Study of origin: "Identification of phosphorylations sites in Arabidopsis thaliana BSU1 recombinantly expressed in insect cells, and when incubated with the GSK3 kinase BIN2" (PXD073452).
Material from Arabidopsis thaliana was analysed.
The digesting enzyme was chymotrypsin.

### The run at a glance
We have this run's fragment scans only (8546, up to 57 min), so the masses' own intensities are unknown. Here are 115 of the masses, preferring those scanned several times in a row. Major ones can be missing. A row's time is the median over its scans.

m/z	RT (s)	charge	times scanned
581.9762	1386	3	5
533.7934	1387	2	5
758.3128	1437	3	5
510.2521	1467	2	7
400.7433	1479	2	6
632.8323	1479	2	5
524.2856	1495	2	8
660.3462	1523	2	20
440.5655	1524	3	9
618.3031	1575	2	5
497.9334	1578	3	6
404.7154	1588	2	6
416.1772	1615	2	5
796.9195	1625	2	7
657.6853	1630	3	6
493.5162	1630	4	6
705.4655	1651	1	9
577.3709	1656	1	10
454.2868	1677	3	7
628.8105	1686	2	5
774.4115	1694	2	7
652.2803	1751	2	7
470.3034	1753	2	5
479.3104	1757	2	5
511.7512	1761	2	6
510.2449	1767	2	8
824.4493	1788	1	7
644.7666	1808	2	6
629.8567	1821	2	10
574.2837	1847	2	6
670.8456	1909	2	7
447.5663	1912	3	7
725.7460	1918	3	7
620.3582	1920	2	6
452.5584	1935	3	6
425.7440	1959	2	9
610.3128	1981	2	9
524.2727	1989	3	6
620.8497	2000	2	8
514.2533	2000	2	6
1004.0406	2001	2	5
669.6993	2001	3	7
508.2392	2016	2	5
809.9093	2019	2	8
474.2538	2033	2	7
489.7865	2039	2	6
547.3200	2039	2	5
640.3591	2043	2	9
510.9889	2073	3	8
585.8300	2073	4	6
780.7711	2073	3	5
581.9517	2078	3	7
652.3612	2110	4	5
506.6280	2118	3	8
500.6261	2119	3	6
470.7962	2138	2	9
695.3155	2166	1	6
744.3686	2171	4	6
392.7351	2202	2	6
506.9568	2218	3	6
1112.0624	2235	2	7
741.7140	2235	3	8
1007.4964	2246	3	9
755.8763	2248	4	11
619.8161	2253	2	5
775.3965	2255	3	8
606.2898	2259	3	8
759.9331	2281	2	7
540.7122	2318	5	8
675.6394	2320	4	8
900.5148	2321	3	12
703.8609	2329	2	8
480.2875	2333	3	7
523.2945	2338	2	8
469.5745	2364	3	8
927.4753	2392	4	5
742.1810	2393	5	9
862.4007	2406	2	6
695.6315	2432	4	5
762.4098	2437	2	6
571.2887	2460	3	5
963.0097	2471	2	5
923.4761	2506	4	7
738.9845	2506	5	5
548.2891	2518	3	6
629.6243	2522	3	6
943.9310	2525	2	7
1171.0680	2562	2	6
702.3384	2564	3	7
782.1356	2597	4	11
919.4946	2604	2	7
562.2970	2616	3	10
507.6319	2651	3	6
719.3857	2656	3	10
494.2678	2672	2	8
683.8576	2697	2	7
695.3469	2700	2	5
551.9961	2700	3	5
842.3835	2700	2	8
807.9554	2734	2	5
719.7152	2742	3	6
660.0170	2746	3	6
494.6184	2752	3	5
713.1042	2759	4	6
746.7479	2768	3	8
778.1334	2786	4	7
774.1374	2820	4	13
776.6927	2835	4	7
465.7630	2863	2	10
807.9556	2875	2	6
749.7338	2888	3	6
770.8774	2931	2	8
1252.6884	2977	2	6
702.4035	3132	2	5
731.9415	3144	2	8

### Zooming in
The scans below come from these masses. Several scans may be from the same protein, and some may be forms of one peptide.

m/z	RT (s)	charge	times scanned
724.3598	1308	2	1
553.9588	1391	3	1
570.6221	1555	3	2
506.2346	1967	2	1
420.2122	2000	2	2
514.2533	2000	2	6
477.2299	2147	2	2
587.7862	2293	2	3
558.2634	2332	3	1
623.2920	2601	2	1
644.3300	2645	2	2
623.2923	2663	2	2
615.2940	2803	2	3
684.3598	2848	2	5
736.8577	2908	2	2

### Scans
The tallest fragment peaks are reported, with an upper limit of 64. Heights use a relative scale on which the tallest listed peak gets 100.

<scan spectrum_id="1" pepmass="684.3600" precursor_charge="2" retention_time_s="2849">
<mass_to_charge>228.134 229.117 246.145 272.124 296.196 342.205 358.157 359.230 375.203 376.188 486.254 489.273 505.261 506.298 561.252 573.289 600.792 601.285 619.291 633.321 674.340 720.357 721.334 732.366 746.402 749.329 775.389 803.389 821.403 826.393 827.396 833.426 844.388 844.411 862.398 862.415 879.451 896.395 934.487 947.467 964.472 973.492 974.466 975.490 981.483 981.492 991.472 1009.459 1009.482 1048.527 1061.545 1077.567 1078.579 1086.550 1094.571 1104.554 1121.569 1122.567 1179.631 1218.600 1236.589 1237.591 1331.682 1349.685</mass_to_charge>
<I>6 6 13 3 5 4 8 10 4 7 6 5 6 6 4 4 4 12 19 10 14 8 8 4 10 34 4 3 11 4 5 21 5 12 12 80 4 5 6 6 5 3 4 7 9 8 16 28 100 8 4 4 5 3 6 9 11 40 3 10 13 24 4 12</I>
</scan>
Putative peptide: STTSKDELFLNL [0.99]
Protein: Shaggy-related protein kinase eta (ASK7, Q39011)
Peak assignments:
246.15: y2
359.23: y3
506.30: y4
1078.58: y9
1179.63: y10
505.26: b5
749.33: b7
862.42: b8
1009.48: b9
1122.57: b10
228.13: y2-H2O
229.12: y2-NH3
342.21: y3-NH3
489.27: y4-NH3
1061.55: y9-NH3
272.12: b3-H2O
844.41: b8-H2O
991.47: b9-H2O
1104.55: b10-H2O
1218.60: b11-H2O
721.33: a7
981.49: a9
1094.57: a10
375.20: internal FLN
486.25: internal KDEL

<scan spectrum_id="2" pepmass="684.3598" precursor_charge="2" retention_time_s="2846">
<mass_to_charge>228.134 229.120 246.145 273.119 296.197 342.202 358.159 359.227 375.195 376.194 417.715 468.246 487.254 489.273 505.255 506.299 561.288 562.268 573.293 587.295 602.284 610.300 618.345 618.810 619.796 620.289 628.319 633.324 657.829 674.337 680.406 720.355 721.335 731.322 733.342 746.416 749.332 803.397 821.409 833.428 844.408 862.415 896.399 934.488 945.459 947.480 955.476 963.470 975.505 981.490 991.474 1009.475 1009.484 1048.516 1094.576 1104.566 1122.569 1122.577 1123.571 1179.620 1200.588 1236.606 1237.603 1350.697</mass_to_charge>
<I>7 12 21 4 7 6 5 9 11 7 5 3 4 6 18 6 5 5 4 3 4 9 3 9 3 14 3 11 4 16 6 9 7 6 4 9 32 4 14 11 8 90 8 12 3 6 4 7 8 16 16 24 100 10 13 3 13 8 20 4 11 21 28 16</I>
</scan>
Same precursor as scan 1 and at about the same time. The peaks in common include scan 1's b7, b8, b9, b10, y2, y3, y4 and y10.
Putative peptide: STTSKDELFLNL [0.99]
Protein: Shaggy-related protein kinase eta (ASK7, Q39011)
Peak assignments:
246.15: y2
359.23: y3
506.30: y4
1179.62: y10
620.29: b6
749.33: b7
862.42: b8
1009.48: b9
1122.57: b10
1236.61: b11
618.81: b11++
228.13: y2-H2O
229.12: y2-NH3
342.20: y3-NH3
489.27: y4-NH3
487.25: b5-H2O
602.28: b6-H2O
731.32: b7-H2O
844.41: b8-H2O
991.47: b9-H2O
1104.57: b10-H2O
610.30: b11-NH3++
721.34: a7
981.49: a9
1094.58: a10
358.16: internal DEL
1237.60: b11 iso1

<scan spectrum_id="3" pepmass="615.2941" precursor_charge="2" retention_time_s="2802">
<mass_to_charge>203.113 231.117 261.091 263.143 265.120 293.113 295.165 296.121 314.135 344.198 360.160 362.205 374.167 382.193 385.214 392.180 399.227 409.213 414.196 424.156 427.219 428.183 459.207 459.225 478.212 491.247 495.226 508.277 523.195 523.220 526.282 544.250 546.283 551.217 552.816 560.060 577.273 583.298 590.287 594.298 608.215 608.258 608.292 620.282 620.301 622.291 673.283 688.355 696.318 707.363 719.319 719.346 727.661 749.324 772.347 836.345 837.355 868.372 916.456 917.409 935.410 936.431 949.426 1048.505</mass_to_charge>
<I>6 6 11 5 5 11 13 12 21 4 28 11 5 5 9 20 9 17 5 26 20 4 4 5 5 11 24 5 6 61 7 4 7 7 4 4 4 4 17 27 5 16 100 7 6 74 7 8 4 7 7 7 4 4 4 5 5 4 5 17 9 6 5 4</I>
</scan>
Putative peptide: VMEYVPESLY [0.99]
Protein: Shaggy-related protein kinase eta (ASK7, Q39011)
Peak assignments:
295.17: y2
382.19: y3
608.29: y5
707.36: y6
231.12: b2
360.16: b3
523.22: b4
622.29: b5
719.35: b6
935.41: b8
1048.51: b9
590.29: y5-H2O
917.41: b8-H2O
495.23: a4
594.30: a5
261.09: internal ME
265.12: internal EY-CO
293.11: internal EY
314.14: internal PES
392.18: internal EYV
424.16: internal MEY
427.22: internal PESL

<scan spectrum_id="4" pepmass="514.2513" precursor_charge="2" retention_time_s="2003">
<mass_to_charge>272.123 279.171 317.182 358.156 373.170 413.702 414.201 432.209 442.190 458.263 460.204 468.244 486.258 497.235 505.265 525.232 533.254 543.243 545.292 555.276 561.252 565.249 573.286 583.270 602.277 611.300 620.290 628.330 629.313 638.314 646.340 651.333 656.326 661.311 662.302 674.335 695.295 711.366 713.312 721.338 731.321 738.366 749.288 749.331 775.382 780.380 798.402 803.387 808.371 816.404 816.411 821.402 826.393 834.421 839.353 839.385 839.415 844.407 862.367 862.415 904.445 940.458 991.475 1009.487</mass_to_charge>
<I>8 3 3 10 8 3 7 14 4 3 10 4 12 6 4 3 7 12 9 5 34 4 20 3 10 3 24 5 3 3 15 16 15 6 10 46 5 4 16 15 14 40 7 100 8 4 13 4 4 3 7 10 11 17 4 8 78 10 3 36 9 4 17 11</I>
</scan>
Compared with scan 2, this peptide measures about 340.22 Da lighter. Shared peaks include that scan's b6, b7 and b8. Moved by the same mass: scan 2's y10 to 839.42 (y7 here).
Putative peptide: STTSKDELF [0.99]
Protein: Shaggy-related protein kinase eta (ASK7, Q39011)
Peak assignments:
279.17: y2
651.33: y5
738.37: y6
839.42: y7
940.46: y8
505.27: b5
620.29: b6
749.33: b7
862.42: b8
721.34: y6-NH3
821.40: y7-H2O
272.12: b3-H2O
602.28: b6-H2O
731.32: b7-H2O
844.41: b8-H2O
834.42: a8
317.18: internal TSK
373.17: internal KDE
432.21: internal TSKD
460.20: internal SKDE
486.26: internal KDEL

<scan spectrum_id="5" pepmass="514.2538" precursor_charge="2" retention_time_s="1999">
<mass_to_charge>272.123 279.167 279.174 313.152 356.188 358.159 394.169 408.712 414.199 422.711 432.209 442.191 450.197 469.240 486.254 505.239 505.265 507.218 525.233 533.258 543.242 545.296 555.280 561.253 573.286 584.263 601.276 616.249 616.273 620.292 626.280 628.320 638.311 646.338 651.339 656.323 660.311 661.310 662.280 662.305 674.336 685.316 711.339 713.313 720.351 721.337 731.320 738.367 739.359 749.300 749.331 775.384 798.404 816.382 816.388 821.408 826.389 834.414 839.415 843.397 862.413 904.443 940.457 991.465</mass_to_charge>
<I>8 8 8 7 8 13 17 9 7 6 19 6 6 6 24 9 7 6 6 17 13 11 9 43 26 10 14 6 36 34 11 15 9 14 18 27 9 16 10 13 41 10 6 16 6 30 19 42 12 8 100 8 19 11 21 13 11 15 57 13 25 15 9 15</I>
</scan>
The same precursor as scan 4 and at about the same time. The peaks in common include scan 4's b6, b7, b8, y2, y5, y6, y7 and y8.
Putative peptide: STTSKDELF [0.99]
Protein: Shaggy-related protein kinase eta (ASK7, Q39011)
Peak assignments:
279.17: y2
651.34: y5
738.37: y6
839.42: y7
940.46: y8
505.27: b5
620.29: b6
749.33: b7
862.41: b8
720.35: y6-H2O
721.34: y6-NH3
821.41: y7-H2O
272.12: b3-H2O
731.32: b7-H2O
422.71: b8-H2O++
505.24: p-H2O++
358.16: internal DEL
432.21: internal TSKD
486.25: internal KDEL

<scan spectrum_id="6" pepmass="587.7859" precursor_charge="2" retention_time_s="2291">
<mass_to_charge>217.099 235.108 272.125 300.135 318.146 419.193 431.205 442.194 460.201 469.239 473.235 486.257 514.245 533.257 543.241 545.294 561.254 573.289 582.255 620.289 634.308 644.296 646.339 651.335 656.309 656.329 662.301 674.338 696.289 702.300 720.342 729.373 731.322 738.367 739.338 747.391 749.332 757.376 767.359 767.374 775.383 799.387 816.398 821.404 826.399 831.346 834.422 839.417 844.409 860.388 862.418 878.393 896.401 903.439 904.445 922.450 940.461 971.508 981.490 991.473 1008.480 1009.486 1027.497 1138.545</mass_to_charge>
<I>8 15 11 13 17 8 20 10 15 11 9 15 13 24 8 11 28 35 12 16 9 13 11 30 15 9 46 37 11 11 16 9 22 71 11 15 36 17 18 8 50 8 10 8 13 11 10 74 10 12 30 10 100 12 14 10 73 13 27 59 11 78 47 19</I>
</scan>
Against scan 5, this peptide measures about 147.06 Da heavier. Shared peaks include scan 5's y5, y6, y7 and y8. Moved by the same mass: scan 5's b6 to 767.36 (b7 here), b7 to 896.40 (b8 here), b8 to 1009.49 (b9 here).
Putative peptide: FSTTSKDELF [0.99]
Protein: Shaggy-related protein kinase eta (ASK7, Q39011)
Peak assignments:
651.34: y5
738.37: y6
839.42: y7
940.46: y8
1027.50: y9
235.11: b2
767.36: b7
896.40: b8
1009.49: b9
821.40: y7-H2O
922.45: y8-H2O
217.10: b2-H2O
318.15: b3-H2O
419.19: b4-H2O
878.39: b8-H2O
991.47: b9-H2O
981.49: a9
460.20: internal SKDE
486.26: internal KDEL

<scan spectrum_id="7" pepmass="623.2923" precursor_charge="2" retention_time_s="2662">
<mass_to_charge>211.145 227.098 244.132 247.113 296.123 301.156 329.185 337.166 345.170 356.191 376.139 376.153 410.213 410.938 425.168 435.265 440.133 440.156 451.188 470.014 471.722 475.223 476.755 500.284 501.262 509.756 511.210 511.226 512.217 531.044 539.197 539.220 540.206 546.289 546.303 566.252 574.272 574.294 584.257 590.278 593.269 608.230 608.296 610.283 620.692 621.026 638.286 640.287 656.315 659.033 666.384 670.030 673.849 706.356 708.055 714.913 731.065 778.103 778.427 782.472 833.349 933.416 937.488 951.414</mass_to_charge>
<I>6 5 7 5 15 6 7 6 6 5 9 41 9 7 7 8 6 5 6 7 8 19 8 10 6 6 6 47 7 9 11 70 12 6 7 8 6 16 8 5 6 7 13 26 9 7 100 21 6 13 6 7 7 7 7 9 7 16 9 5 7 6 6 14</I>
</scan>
Relative to scan 3, this peptide measures about 16.00 Da heavier. Recurring here: scan 3's y5. Shifted by that mass: that scan's b2 to 247.11, b3 to 376.15, b4 to 539.22, b5 to 638.29, b8 to 951.41.
Putative peptide: VM[Oxidation]EYVPESLY [0.99]
Protein: Shaggy-related protein kinase eta (ASK7, Q39011)
Peak assignments:
608.30: y5
247.11: b2
376.15: b3
539.22: b4
638.29: b5
951.41: b8
590.28: y5-H2O
475.22: b4-CH4SO
933.42: b8-H2O
511.23: a4

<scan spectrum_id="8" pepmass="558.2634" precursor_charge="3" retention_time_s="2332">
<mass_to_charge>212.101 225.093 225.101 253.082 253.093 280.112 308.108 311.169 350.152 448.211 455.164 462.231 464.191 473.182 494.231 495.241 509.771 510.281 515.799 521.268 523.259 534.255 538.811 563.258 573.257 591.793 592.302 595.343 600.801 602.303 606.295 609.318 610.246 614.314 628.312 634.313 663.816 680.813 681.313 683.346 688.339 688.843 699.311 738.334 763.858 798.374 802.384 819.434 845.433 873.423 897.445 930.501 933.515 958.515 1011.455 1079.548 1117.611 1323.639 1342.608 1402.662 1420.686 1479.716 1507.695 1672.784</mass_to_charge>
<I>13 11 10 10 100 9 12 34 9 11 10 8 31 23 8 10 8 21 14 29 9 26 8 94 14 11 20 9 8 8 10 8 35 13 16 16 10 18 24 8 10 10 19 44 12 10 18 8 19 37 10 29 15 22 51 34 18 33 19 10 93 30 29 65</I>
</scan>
Putative peptide: DHPNVVC[Carbamidomethyl]LKHC[Carbamidomethyl]FF [0.99]
Protein: Shaggy-related protein kinase eta (ASK7, Q39011)
Peak assignments:
473.18: y3
610.25: y4
738.33: y5
1011.46: y7
1323.64: y10
1420.69: y11
253.09: b2
464.19: b4
563.26: b5
600.80: b10++
680.81: b11++
1507.70: b12
591.79: b10-H2O++
1342.61: b11-H2O
225.10: a2
1672.78: p
212.10: internal PN
280.11: internal C[Carbamidomethyl]F-CO
308.11: internal C[Carbamidomethyl]F
573.26: internal KHC[Carbamidomethyl]F
681.31: b11++ iso1

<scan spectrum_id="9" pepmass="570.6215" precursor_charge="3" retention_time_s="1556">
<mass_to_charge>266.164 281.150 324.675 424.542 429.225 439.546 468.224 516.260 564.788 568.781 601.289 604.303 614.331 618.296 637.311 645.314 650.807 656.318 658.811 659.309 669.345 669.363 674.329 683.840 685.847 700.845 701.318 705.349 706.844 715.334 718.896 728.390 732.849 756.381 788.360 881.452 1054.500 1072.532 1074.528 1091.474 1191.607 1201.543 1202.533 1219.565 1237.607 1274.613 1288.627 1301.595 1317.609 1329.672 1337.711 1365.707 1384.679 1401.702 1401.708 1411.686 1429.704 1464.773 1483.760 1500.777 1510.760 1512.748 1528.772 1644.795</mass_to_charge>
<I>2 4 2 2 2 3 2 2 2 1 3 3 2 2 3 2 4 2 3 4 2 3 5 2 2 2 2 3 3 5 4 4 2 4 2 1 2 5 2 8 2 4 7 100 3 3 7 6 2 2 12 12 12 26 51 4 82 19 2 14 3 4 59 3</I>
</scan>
Putative peptide: KHYSSANQRM[Oxidation]PLVY [0.99]
Protein: Shaggy-related protein kinase eta (ASK7, Q39011)
Peak assignments:
281.15: y2
266.16: b2
429.23: b3
516.26: b4
674.33: b6
788.36: b7
1072.53: b9
1219.57: b10
658.81: b11++
1429.70: b12
1528.77: b13
656.32: b6-H2O
1201.54: b10-H2O
1202.53: b10-NH3
601.29: b10-H2O++
1365.71: b12-CH4SO
1411.69: b12-H2O
706.84: b12-NH3++
1464.77: b13-CH4SO
1510.76: b13-H2O
756.38: b13-NH3++
1401.71: a12
1500.78: a13
659.31: b11++ iso1

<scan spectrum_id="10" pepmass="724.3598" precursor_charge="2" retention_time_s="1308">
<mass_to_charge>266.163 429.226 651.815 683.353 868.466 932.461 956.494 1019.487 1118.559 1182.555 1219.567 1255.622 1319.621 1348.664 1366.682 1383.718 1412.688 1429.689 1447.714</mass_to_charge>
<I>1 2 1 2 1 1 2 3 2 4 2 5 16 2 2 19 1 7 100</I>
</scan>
Compared with scan 9, the neutral mass is about 262.14 Da lighter. Recurring here: that scan's b2, b3 and b10.
Putative peptide: KHYSSANQRM[Oxidation]PL [0.90]
Protein: Shaggy-related protein kinase eta (ASK7, Q39011)
Peak assignments:
932.46: y8
1019.49: y9
1182.56: y10
1319.62: y11
266.16: b2
429.23: b3
1219.57: b10
868.47: y8-CH4SO
1118.56: y10-CH4SO
1255.62: y11-CH4SO
1447.71: p

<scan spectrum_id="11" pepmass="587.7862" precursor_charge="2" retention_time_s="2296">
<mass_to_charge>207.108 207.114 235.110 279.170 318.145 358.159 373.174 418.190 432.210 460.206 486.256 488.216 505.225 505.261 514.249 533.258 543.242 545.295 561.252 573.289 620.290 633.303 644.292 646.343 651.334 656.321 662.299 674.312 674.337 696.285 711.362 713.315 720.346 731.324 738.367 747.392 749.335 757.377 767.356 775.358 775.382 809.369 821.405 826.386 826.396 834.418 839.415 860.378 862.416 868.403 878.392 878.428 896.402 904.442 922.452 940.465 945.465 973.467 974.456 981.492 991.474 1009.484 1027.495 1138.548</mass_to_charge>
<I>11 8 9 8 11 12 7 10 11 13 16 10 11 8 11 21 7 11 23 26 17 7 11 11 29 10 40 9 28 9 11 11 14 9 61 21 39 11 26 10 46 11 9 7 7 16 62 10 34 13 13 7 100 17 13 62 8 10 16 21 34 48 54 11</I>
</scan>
Same precursor as scan 6 and at about the same time. The peaks in common include that scan's b7, b8, b9, y5, y6, y7, y8 and y9.
Putative peptide: FSTTSKDELF [0.99]
Protein: Shaggy-related protein kinase eta (ASK7, Q39011)
Peak assignments:
279.17: y2
651.33: y5
738.37: y6
839.42: y7
940.47: y8
1027.50: y9
514.25: y9++
235.11: b2
767.36: b7
896.40: b8
1009.48: b9
505.23: y4-H2O
821.41: y7-H2O
922.45: y8-H2O
318.15: b3-H2O
878.39: b8-H2O
991.47: b9-H2O
207.11: a2
868.40: a8
981.49: a9
358.16: internal DEL
373.17: internal KDE
432.21: internal TSKD
460.21: internal SKDE
486.26: internal KDEL

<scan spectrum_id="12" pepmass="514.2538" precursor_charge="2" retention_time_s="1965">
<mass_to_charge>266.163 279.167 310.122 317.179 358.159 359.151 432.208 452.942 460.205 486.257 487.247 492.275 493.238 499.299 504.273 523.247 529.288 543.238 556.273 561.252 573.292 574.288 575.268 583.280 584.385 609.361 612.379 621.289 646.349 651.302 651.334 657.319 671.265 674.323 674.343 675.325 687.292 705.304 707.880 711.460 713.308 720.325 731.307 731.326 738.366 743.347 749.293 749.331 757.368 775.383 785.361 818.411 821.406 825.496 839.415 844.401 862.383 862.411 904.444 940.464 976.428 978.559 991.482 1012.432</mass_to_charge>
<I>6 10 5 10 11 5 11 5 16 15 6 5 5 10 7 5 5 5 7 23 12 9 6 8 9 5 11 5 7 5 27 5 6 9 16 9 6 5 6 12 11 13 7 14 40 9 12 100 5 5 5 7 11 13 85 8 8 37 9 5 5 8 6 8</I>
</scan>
Same precursor as scan 5. The peaks in common include scan 5's b7, b8, y2, y5, y6, y7 and y8.
Putative peptide: STTSKDELF [0.99]
Protein: Shaggy-related protein kinase eta (ASK7, Q39011)
Peak assignments:
279.17: y2
651.33: y5
738.37: y6
839.42: y7
940.46: y8
749.33: b7
862.41: b8
821.41: y7-H2O
359.15: b4-H2O
487.25: b5-H2O
731.33: b7-H2O
844.40: b8-H2O
317.18: internal TSK
358.16: internal DEL
432.21: internal TSKD
460.21: internal SKDE
486.26: internal KDEL

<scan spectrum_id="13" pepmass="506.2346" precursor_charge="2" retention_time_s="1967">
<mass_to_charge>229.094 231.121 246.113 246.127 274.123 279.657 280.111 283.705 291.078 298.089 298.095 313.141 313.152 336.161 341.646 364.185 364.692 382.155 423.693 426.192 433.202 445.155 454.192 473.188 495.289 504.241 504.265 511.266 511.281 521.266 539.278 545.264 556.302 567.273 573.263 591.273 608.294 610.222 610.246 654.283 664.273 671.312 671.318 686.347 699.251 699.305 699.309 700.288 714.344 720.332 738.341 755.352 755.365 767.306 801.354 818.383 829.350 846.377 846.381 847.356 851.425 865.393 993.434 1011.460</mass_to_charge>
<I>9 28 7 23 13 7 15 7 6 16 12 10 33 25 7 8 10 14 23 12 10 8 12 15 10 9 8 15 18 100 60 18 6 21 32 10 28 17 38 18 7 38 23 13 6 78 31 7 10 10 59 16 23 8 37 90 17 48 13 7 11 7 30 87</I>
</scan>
Compared with scan 8, the neutral mass is about 661.31 Da lighter. Recurring here: that scan's y3, y4 and y5. Moved by the same mass: that scan's b12 to 846.38 (b6 here).
Putative peptide: C[Carbamidomethyl]LKHC[Carbamidomethyl]FF [0.99]
Protein: Shaggy-related protein kinase eta (ASK7, Q39011)
Peak assignments:
313.15: y2
473.19: y3
610.25: y4
738.34: y5
851.43: y6
274.12: b2
539.28: b4
699.31: b5
846.38: b6
423.69: b6++
521.27: b4-H2O
341.65: b5-NH3++
829.35: b6-NH3
246.13: a2
511.28: a4
671.31: a5
818.38: a6
1011.46: p
426.19: internal KHC[Carbamidomethyl]
573.26: internal KHC[Carbamidomethyl]F

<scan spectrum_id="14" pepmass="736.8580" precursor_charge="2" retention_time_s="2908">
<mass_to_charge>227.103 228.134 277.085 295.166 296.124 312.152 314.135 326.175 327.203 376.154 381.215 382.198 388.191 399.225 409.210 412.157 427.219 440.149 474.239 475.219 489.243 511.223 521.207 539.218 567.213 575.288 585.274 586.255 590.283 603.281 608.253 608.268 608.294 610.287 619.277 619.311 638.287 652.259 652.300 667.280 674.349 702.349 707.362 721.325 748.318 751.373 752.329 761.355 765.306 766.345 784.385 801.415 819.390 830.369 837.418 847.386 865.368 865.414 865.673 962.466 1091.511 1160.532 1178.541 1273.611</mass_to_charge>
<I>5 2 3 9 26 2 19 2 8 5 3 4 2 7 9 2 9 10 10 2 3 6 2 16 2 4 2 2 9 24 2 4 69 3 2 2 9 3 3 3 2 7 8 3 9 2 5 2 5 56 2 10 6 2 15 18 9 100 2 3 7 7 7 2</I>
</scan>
Relative to scan 7, the neutral mass is about 227.13 Da heavier. The peaks in common include that scan's y5. Shifted by that mass: that scan's b2 to 474.24 (b4 here), b3 to 603.28 (b5 here), b4 to 766.35 (b6 here), b5 to 865.41 (b7 here), b8 to 1178.54 (b10 here).
Putative peptide: NLVM[Oxidation]EYVPESLY [0.99]
Protein: Shaggy-related protein kinase eta (ASK7, Q39011)
Peak assignments:
295.17: y2
382.20: y3
608.29: y5
707.36: y6
228.13: b2
327.20: b3
474.24: b4
603.28: b5
766.35: b6
865.41: b7
962.47: b8
1091.51: b9
1178.54: b10
590.28: y5-H2O
585.27: b5-H2O
586.26: b5-NH3
702.35: b6-CH4SO
801.42: b7-CH4SO
1160.53: b10-H2O
1273.61: b11-H2O
575.29: a5
837.42: a7
227.10: internal PE
277.09: internal M[Oxidation]E
296.12: internal PES-H2O
314.14: internal PES
376.15: internal VM[Oxidation]E
427.22: internal PESL
440.15: internal M[Oxidation]EY
539.22: internal VM[Oxidation]EY

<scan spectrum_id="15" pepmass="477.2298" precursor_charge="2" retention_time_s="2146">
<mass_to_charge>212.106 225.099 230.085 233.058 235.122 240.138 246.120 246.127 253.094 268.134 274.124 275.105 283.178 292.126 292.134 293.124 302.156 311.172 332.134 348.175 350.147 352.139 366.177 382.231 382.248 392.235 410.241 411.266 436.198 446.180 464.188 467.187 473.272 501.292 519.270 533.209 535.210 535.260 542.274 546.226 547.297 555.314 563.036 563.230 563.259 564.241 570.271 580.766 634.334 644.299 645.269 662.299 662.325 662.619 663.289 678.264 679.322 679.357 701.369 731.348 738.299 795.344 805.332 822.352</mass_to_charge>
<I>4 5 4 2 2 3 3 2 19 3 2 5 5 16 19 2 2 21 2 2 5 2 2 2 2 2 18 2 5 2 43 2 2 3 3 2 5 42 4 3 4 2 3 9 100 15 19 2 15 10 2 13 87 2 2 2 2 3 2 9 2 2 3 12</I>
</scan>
Compared with scan 8, the neutral mass is about 719.32 Da lighter. The peaks in common include that scan's b2, b4 and b5. Moved by the same mass: that scan's y7 to 292.13 (y2 here), y11 to 701.37 (y6 here).
Putative peptide: DHPNVVC[Carbamidomethyl]L [0.99]
Protein: Shaggy-related protein kinase eta (ASK7, Q39011) (or a close relative)
Peak assignments:
292.13: y2
701.37: y6
253.09: b2
350.15: b3
464.19: b4
563.26: b5
662.33: b6
822.35: b7
274.12: y2-H2O
332.13: b3-H2O
446.18: b4-H2O
546.23: b5-NH3
805.33: b7-NH3
225.10: a2
436.20: a4
535.26: a5
634.33: a6
235.12: internal HP
311.17: internal PNV
410.24: internal PNVV
570.27: internal PNVVC[Carbamidomethyl]

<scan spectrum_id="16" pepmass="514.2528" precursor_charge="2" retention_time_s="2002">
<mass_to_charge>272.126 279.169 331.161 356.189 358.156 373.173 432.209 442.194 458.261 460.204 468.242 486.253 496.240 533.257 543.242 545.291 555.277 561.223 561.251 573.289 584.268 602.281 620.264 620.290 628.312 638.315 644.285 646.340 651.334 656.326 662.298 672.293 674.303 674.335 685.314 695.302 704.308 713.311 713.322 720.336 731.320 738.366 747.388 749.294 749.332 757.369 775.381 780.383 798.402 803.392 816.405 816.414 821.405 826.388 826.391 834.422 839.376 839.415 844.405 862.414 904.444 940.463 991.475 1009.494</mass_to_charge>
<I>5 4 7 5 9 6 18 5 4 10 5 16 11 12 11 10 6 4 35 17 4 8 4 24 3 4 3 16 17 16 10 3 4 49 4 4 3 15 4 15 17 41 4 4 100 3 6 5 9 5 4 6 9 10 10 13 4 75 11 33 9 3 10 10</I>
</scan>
Same precursor as scan 5 and at about the same time. Shared peaks include that scan's b6, b7, b8, y2, y5, y6, y7 and y8.
Putative peptide: STTSKDELF [0.99]
Protein: Shaggy-related protein kinase eta (ASK7, Q39011)
Peak assignments:
279.17: y2
651.33: y5
738.37: y6
839.42: y7
940.46: y8
620.29: b6
749.33: b7
862.41: b8
821.41: y7-H2O
272.13: b3-H2O
602.28: b6-H2O
731.32: b7-H2O
844.41: b8-H2O
834.42: a8
331.16: internal SKD
373.17: internal KDE
432.21: internal TSKD
460.20: internal SKDE
486.25: internal KDEL

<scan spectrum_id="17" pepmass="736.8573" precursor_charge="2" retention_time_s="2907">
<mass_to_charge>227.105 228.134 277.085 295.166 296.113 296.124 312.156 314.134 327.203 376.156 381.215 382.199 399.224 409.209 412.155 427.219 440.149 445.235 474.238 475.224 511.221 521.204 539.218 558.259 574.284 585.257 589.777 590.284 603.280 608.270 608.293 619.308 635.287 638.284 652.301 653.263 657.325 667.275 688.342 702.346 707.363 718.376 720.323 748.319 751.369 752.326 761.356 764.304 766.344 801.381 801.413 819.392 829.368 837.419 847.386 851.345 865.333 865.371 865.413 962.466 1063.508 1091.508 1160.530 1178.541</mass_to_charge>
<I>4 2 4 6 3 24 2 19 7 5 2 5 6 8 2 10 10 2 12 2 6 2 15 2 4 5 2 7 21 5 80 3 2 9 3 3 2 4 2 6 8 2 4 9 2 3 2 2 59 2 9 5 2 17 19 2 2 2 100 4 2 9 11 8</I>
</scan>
Same precursor as scan 14 and at about the same time. Recurring here: scan 14's b7, b8, b9, b10, y2, y3, y5 and y6.
Putative peptide: NLVM[Oxidation]EYVPESLY [0.99]
Protein: Shaggy-related protein kinase eta (ASK7, Q39011)
Peak assignments:
295.17: y2
382.20: y3
608.29: y5
707.36: y6
228.13: b2
327.20: b3
474.24: b4
603.28: b5
766.34: b6
865.41: b7
962.47: b8
1091.51: b9
1178.54: b10
590.28: y5-H2O
702.35: b6-CH4SO
801.41: b7-CH4SO
1160.53: b10-H2O
837.42: a7
1063.51: a9
227.11: internal PE
277.09: internal M[Oxidation]E
296.12: internal PES-H2O
314.13: internal PES
376.16: internal VM[Oxidation]E
427.22: internal PESL
440.15: internal M[Oxidation]EY
539.22: internal VM[Oxidation]EY

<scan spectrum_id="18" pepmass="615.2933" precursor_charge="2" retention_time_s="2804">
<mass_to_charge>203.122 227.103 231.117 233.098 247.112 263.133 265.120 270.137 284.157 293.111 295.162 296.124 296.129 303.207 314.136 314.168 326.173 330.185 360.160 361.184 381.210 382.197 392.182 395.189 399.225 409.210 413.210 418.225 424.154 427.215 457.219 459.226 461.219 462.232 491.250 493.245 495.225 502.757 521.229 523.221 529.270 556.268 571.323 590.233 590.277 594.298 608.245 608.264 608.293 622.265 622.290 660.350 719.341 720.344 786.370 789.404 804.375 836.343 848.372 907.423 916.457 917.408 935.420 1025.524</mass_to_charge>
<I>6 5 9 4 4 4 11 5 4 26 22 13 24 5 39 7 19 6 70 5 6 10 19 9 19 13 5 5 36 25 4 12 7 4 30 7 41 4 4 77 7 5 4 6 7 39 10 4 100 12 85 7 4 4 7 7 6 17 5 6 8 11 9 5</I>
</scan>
Same precursor as scan 3 and at about the same time. Shared peaks include scan 3's b3, b4, b5, b6, b8, y2, y3 and y5.
Putative peptide: VMEYVPESLY [0.99]
Protein: Shaggy-related protein kinase eta (ASK7, Q39011)
Peak assignments:
295.16: y2
382.20: y3
608.29: y5
231.12: b2
360.16: b3
523.22: b4
622.29: b5
719.34: b6
848.37: b7
935.42: b8
590.28: y5-H2O
917.41: b8-H2O
203.12: a2
495.23: a4
594.30: a5
907.42: a8
227.10: internal PE
265.12: internal EY-CO
293.11: internal EY
296.12: internal PES-H2O
314.14: internal PES
326.17: internal VPE
392.18: internal EYV
424.15: internal MEY
427.22: internal PESL

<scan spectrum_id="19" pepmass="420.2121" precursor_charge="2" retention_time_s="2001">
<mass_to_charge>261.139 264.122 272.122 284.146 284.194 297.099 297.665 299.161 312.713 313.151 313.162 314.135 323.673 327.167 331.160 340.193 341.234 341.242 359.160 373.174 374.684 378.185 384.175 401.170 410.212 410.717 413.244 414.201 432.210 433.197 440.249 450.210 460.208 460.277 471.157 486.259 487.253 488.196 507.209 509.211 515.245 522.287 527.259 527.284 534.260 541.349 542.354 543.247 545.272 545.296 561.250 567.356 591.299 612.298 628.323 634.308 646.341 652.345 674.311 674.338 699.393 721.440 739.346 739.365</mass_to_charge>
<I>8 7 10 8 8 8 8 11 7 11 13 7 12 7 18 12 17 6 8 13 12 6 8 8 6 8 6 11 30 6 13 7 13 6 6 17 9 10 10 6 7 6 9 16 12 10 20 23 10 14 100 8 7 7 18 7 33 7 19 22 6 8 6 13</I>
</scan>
Against scan 4, this peptide measures about 188.08 Da lighter. Moved by the same mass: that scan's b6 to 432.21 (b4 here), b7 to 561.25 (b5 here), b8 to 674.34 (b6 here).
Putative peptide: TSKDELF [0.75] or none of these [0.25]
Protein: Shaggy-related protein kinase eta (ASK7, Q39011), if the peptide is right
Peak assignments:
432.21: b4
561.25: b5
674.34: b6
634.31: y5-NH3
414.20: b4-H2O
543.25: b5-H2O
272.12: b5-H2O++
646.34: a6
313.15: internal SKD-H2O
331.16: internal SKD
373.17: internal KDE
486.26: internal KDEL

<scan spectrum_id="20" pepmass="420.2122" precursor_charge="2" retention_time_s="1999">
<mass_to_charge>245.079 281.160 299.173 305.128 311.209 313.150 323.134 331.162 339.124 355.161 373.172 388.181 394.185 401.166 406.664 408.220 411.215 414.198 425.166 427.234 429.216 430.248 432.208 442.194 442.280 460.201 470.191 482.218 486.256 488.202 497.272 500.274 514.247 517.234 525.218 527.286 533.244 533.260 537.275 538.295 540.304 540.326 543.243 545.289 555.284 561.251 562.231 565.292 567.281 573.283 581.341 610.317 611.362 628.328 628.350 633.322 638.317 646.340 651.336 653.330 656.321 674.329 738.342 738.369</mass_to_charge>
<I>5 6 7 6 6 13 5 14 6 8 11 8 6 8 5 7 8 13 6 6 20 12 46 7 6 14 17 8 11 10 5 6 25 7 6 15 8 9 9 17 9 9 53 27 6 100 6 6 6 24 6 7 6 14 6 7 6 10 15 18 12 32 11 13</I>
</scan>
Compared with scan 4, the neutral mass is about 188.08 Da lighter. Shared peaks include that scan's y5 and y6. Shifted by that mass: scan 4's b6 to 432.21 (b4 here), b7 to 561.25 (b5 here), b8 to 674.33 (b6 here).
Putative peptide: TSKDELF [0.99]
Protein: Shaggy-related protein kinase eta (ASK7, Q39011)
Peak assignments:
651.34: y5
738.37: y6
432.21: b4
561.25: b5
674.33: b6
633.32: y5-H2O
299.17: b3-H2O
414.20: b4-H2O
543.24: b5-H2O
656.32: b6-H2O
533.26: a5
646.34: a6
313.15: internal SKD-H2O
331.16: internal SKD
355.16: internal KDE-H2O
373.17: internal KDE
460.20: internal SKDE
486.26: internal KDEL

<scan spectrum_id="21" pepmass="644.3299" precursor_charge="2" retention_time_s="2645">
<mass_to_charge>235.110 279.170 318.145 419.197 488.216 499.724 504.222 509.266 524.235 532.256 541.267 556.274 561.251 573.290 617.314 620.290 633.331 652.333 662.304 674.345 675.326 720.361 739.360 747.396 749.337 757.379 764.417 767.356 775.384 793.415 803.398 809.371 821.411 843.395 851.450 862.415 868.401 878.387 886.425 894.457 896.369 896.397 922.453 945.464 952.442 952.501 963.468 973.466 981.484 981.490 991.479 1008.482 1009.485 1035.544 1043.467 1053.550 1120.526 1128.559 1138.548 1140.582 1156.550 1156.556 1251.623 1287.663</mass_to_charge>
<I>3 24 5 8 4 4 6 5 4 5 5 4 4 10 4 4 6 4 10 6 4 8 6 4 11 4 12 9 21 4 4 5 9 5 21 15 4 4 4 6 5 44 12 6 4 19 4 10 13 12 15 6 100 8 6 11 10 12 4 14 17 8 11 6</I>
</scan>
Relative to scan 11, the neutral mass is about 113.09 Da heavier. Recurring here: that scan's b2, b7, b8 and b9. Shifted by that mass: scan 11's y5 to 764.42 (y6 here), y6 to 851.45 (y7 here), y7 to 952.50 (y8 here), y8 to 1053.55 (y9 here), y9 to 1140.58 (y10 here).
Putative peptide: FSTTSKDELFL [0.99]
Protein: Shaggy-related protein kinase eta (ASK7, Q39011)
Peak assignments:
279.17: y2
764.42: y6
851.45: y7
952.50: y8
1053.55: y9
1140.58: y10
235.11: b2
524.24: b5
652.33: b6
767.36: b7
896.40: b8
1009.49: b9
1156.55: b10
747.40: y6-NH3
1035.54: y9-H2O
318.15: b3-H2O
419.20: b4-H2O
749.34: b7-H2O
878.39: b8-H2O
991.48: b9-H2O
1138.55: b10-H2O
739.36: a7
868.40: a8
981.49: a9
1128.56: a10

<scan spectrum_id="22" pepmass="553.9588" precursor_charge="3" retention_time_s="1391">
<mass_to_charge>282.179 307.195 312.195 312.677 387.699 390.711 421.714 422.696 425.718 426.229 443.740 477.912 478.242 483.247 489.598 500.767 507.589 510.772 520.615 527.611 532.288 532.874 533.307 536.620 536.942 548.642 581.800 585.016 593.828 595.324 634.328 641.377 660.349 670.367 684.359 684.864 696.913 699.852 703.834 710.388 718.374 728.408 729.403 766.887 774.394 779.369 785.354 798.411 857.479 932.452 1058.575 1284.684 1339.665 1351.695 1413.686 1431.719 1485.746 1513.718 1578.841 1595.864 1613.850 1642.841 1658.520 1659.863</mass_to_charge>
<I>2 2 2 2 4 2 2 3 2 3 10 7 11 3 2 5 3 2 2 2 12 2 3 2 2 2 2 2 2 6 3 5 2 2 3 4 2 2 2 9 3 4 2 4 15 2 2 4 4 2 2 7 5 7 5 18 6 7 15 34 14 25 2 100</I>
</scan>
Relative to scan 10, this peptide measures about 212.15 Da heavier. Recurring here: that scan's y8. Moved by the same mass: that scan's b3 to 641.38 (b5 here), b10 to 1431.72 (b12 here).
Putative peptide: VLKHYSSANQRM[Oxidation]PL [0.99]
Protein: Shaggy-related protein kinase eta (ASK7, Q39011)
Peak assignments:
532.29: y4
660.35: y5
774.39: y6
387.70: y6++
932.45: y8
641.38: b5
728.41: b6
443.74: b8++
500.77: b9++
1284.68: b11
1431.72: b12
312.68: b5-NH3++
710.39: b6-H2O
798.41: b7-NH3
634.33: b11-NH3++
1413.69: b12-H2O
1659.86: p

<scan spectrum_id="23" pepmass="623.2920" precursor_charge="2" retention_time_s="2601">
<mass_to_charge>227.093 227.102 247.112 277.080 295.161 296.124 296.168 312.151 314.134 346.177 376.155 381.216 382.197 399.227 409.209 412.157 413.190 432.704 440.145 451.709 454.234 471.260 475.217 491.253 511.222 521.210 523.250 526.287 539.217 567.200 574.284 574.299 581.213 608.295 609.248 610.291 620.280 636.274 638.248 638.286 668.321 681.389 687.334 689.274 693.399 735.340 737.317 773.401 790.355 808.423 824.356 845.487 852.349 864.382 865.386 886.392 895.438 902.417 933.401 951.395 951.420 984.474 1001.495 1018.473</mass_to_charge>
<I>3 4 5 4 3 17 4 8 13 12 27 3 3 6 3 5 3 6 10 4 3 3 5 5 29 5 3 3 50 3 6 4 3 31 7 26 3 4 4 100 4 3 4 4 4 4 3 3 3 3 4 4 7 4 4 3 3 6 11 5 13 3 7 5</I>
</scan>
The same precursor as scan 7. Recurring here: that scan's b2, b3, b4, b5, b8 and y5.
Putative peptide: VM[Oxidation]EYVPESLY [0.99]
Protein: Shaggy-related protein kinase eta (ASK7, Q39011)
Peak assignments:
382.20: y3
608.30: y5
247.11: b2
376.16: b3
539.22: b4
638.29: b5
735.34: b6
864.38: b7
951.42: b8
475.22: b4-CH4SO
521.21: b4-H2O
574.28: b5-CH4SO
620.28: b5-H2O
933.40: b8-H2O
511.22: a4
610.29: a5
227.10: internal PE
296.12: internal PES-H2O
314.13: internal PES

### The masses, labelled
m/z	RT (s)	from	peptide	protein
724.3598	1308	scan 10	KHYSSANQRM[Oxidation]PL	ASK7
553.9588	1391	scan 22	VLKHYSSANQRM[Oxidation]PL	ASK7
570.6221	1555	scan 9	KHYSSANQRM[Oxidation]PLVY	ASK7
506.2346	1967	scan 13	C[Carbamidomethyl]LKHC[Carbamidomethyl]FF	ASK7
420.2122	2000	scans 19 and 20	TSKDELF	ASK7
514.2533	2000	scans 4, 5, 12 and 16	STTSKDELF	ASK7
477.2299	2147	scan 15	DHPNVVC[Carbamidomethyl]L	ASK7 (or a close relative)
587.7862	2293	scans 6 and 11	FSTTSKDELF	ASK7
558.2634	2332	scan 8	DHPNVVC[Carbamidomethyl]LKHC[Carbamidomethyl]FF	ASK7
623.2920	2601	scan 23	VM[Oxidation]EYVPESLY	ASK7
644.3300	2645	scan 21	FSTTSKDELFL	ASK7
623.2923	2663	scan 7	VM[Oxidation]EYVPESLY	ASK7
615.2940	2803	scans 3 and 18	VMEYVPESLY	ASK7
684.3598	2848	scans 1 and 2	STTSKDELFLNL	ASK7
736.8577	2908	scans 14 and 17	NLVM[Oxidation]EYVPESLY	ASK7

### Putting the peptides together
- Scans 1, 2, 3, 4, 5, 6, 7, 8, 9, 10, 11, 12, 13, 14, 15, 16, 17, 18, 20, 21, 22 and 23: 13 peptides of Shaggy-related protein kinase eta (ASK7, Q39011). These scans cover residues 89-123 and 125-140 of its 380 residues. 1 of the peptides could also come from a close relative. Scan 19 may belong here too.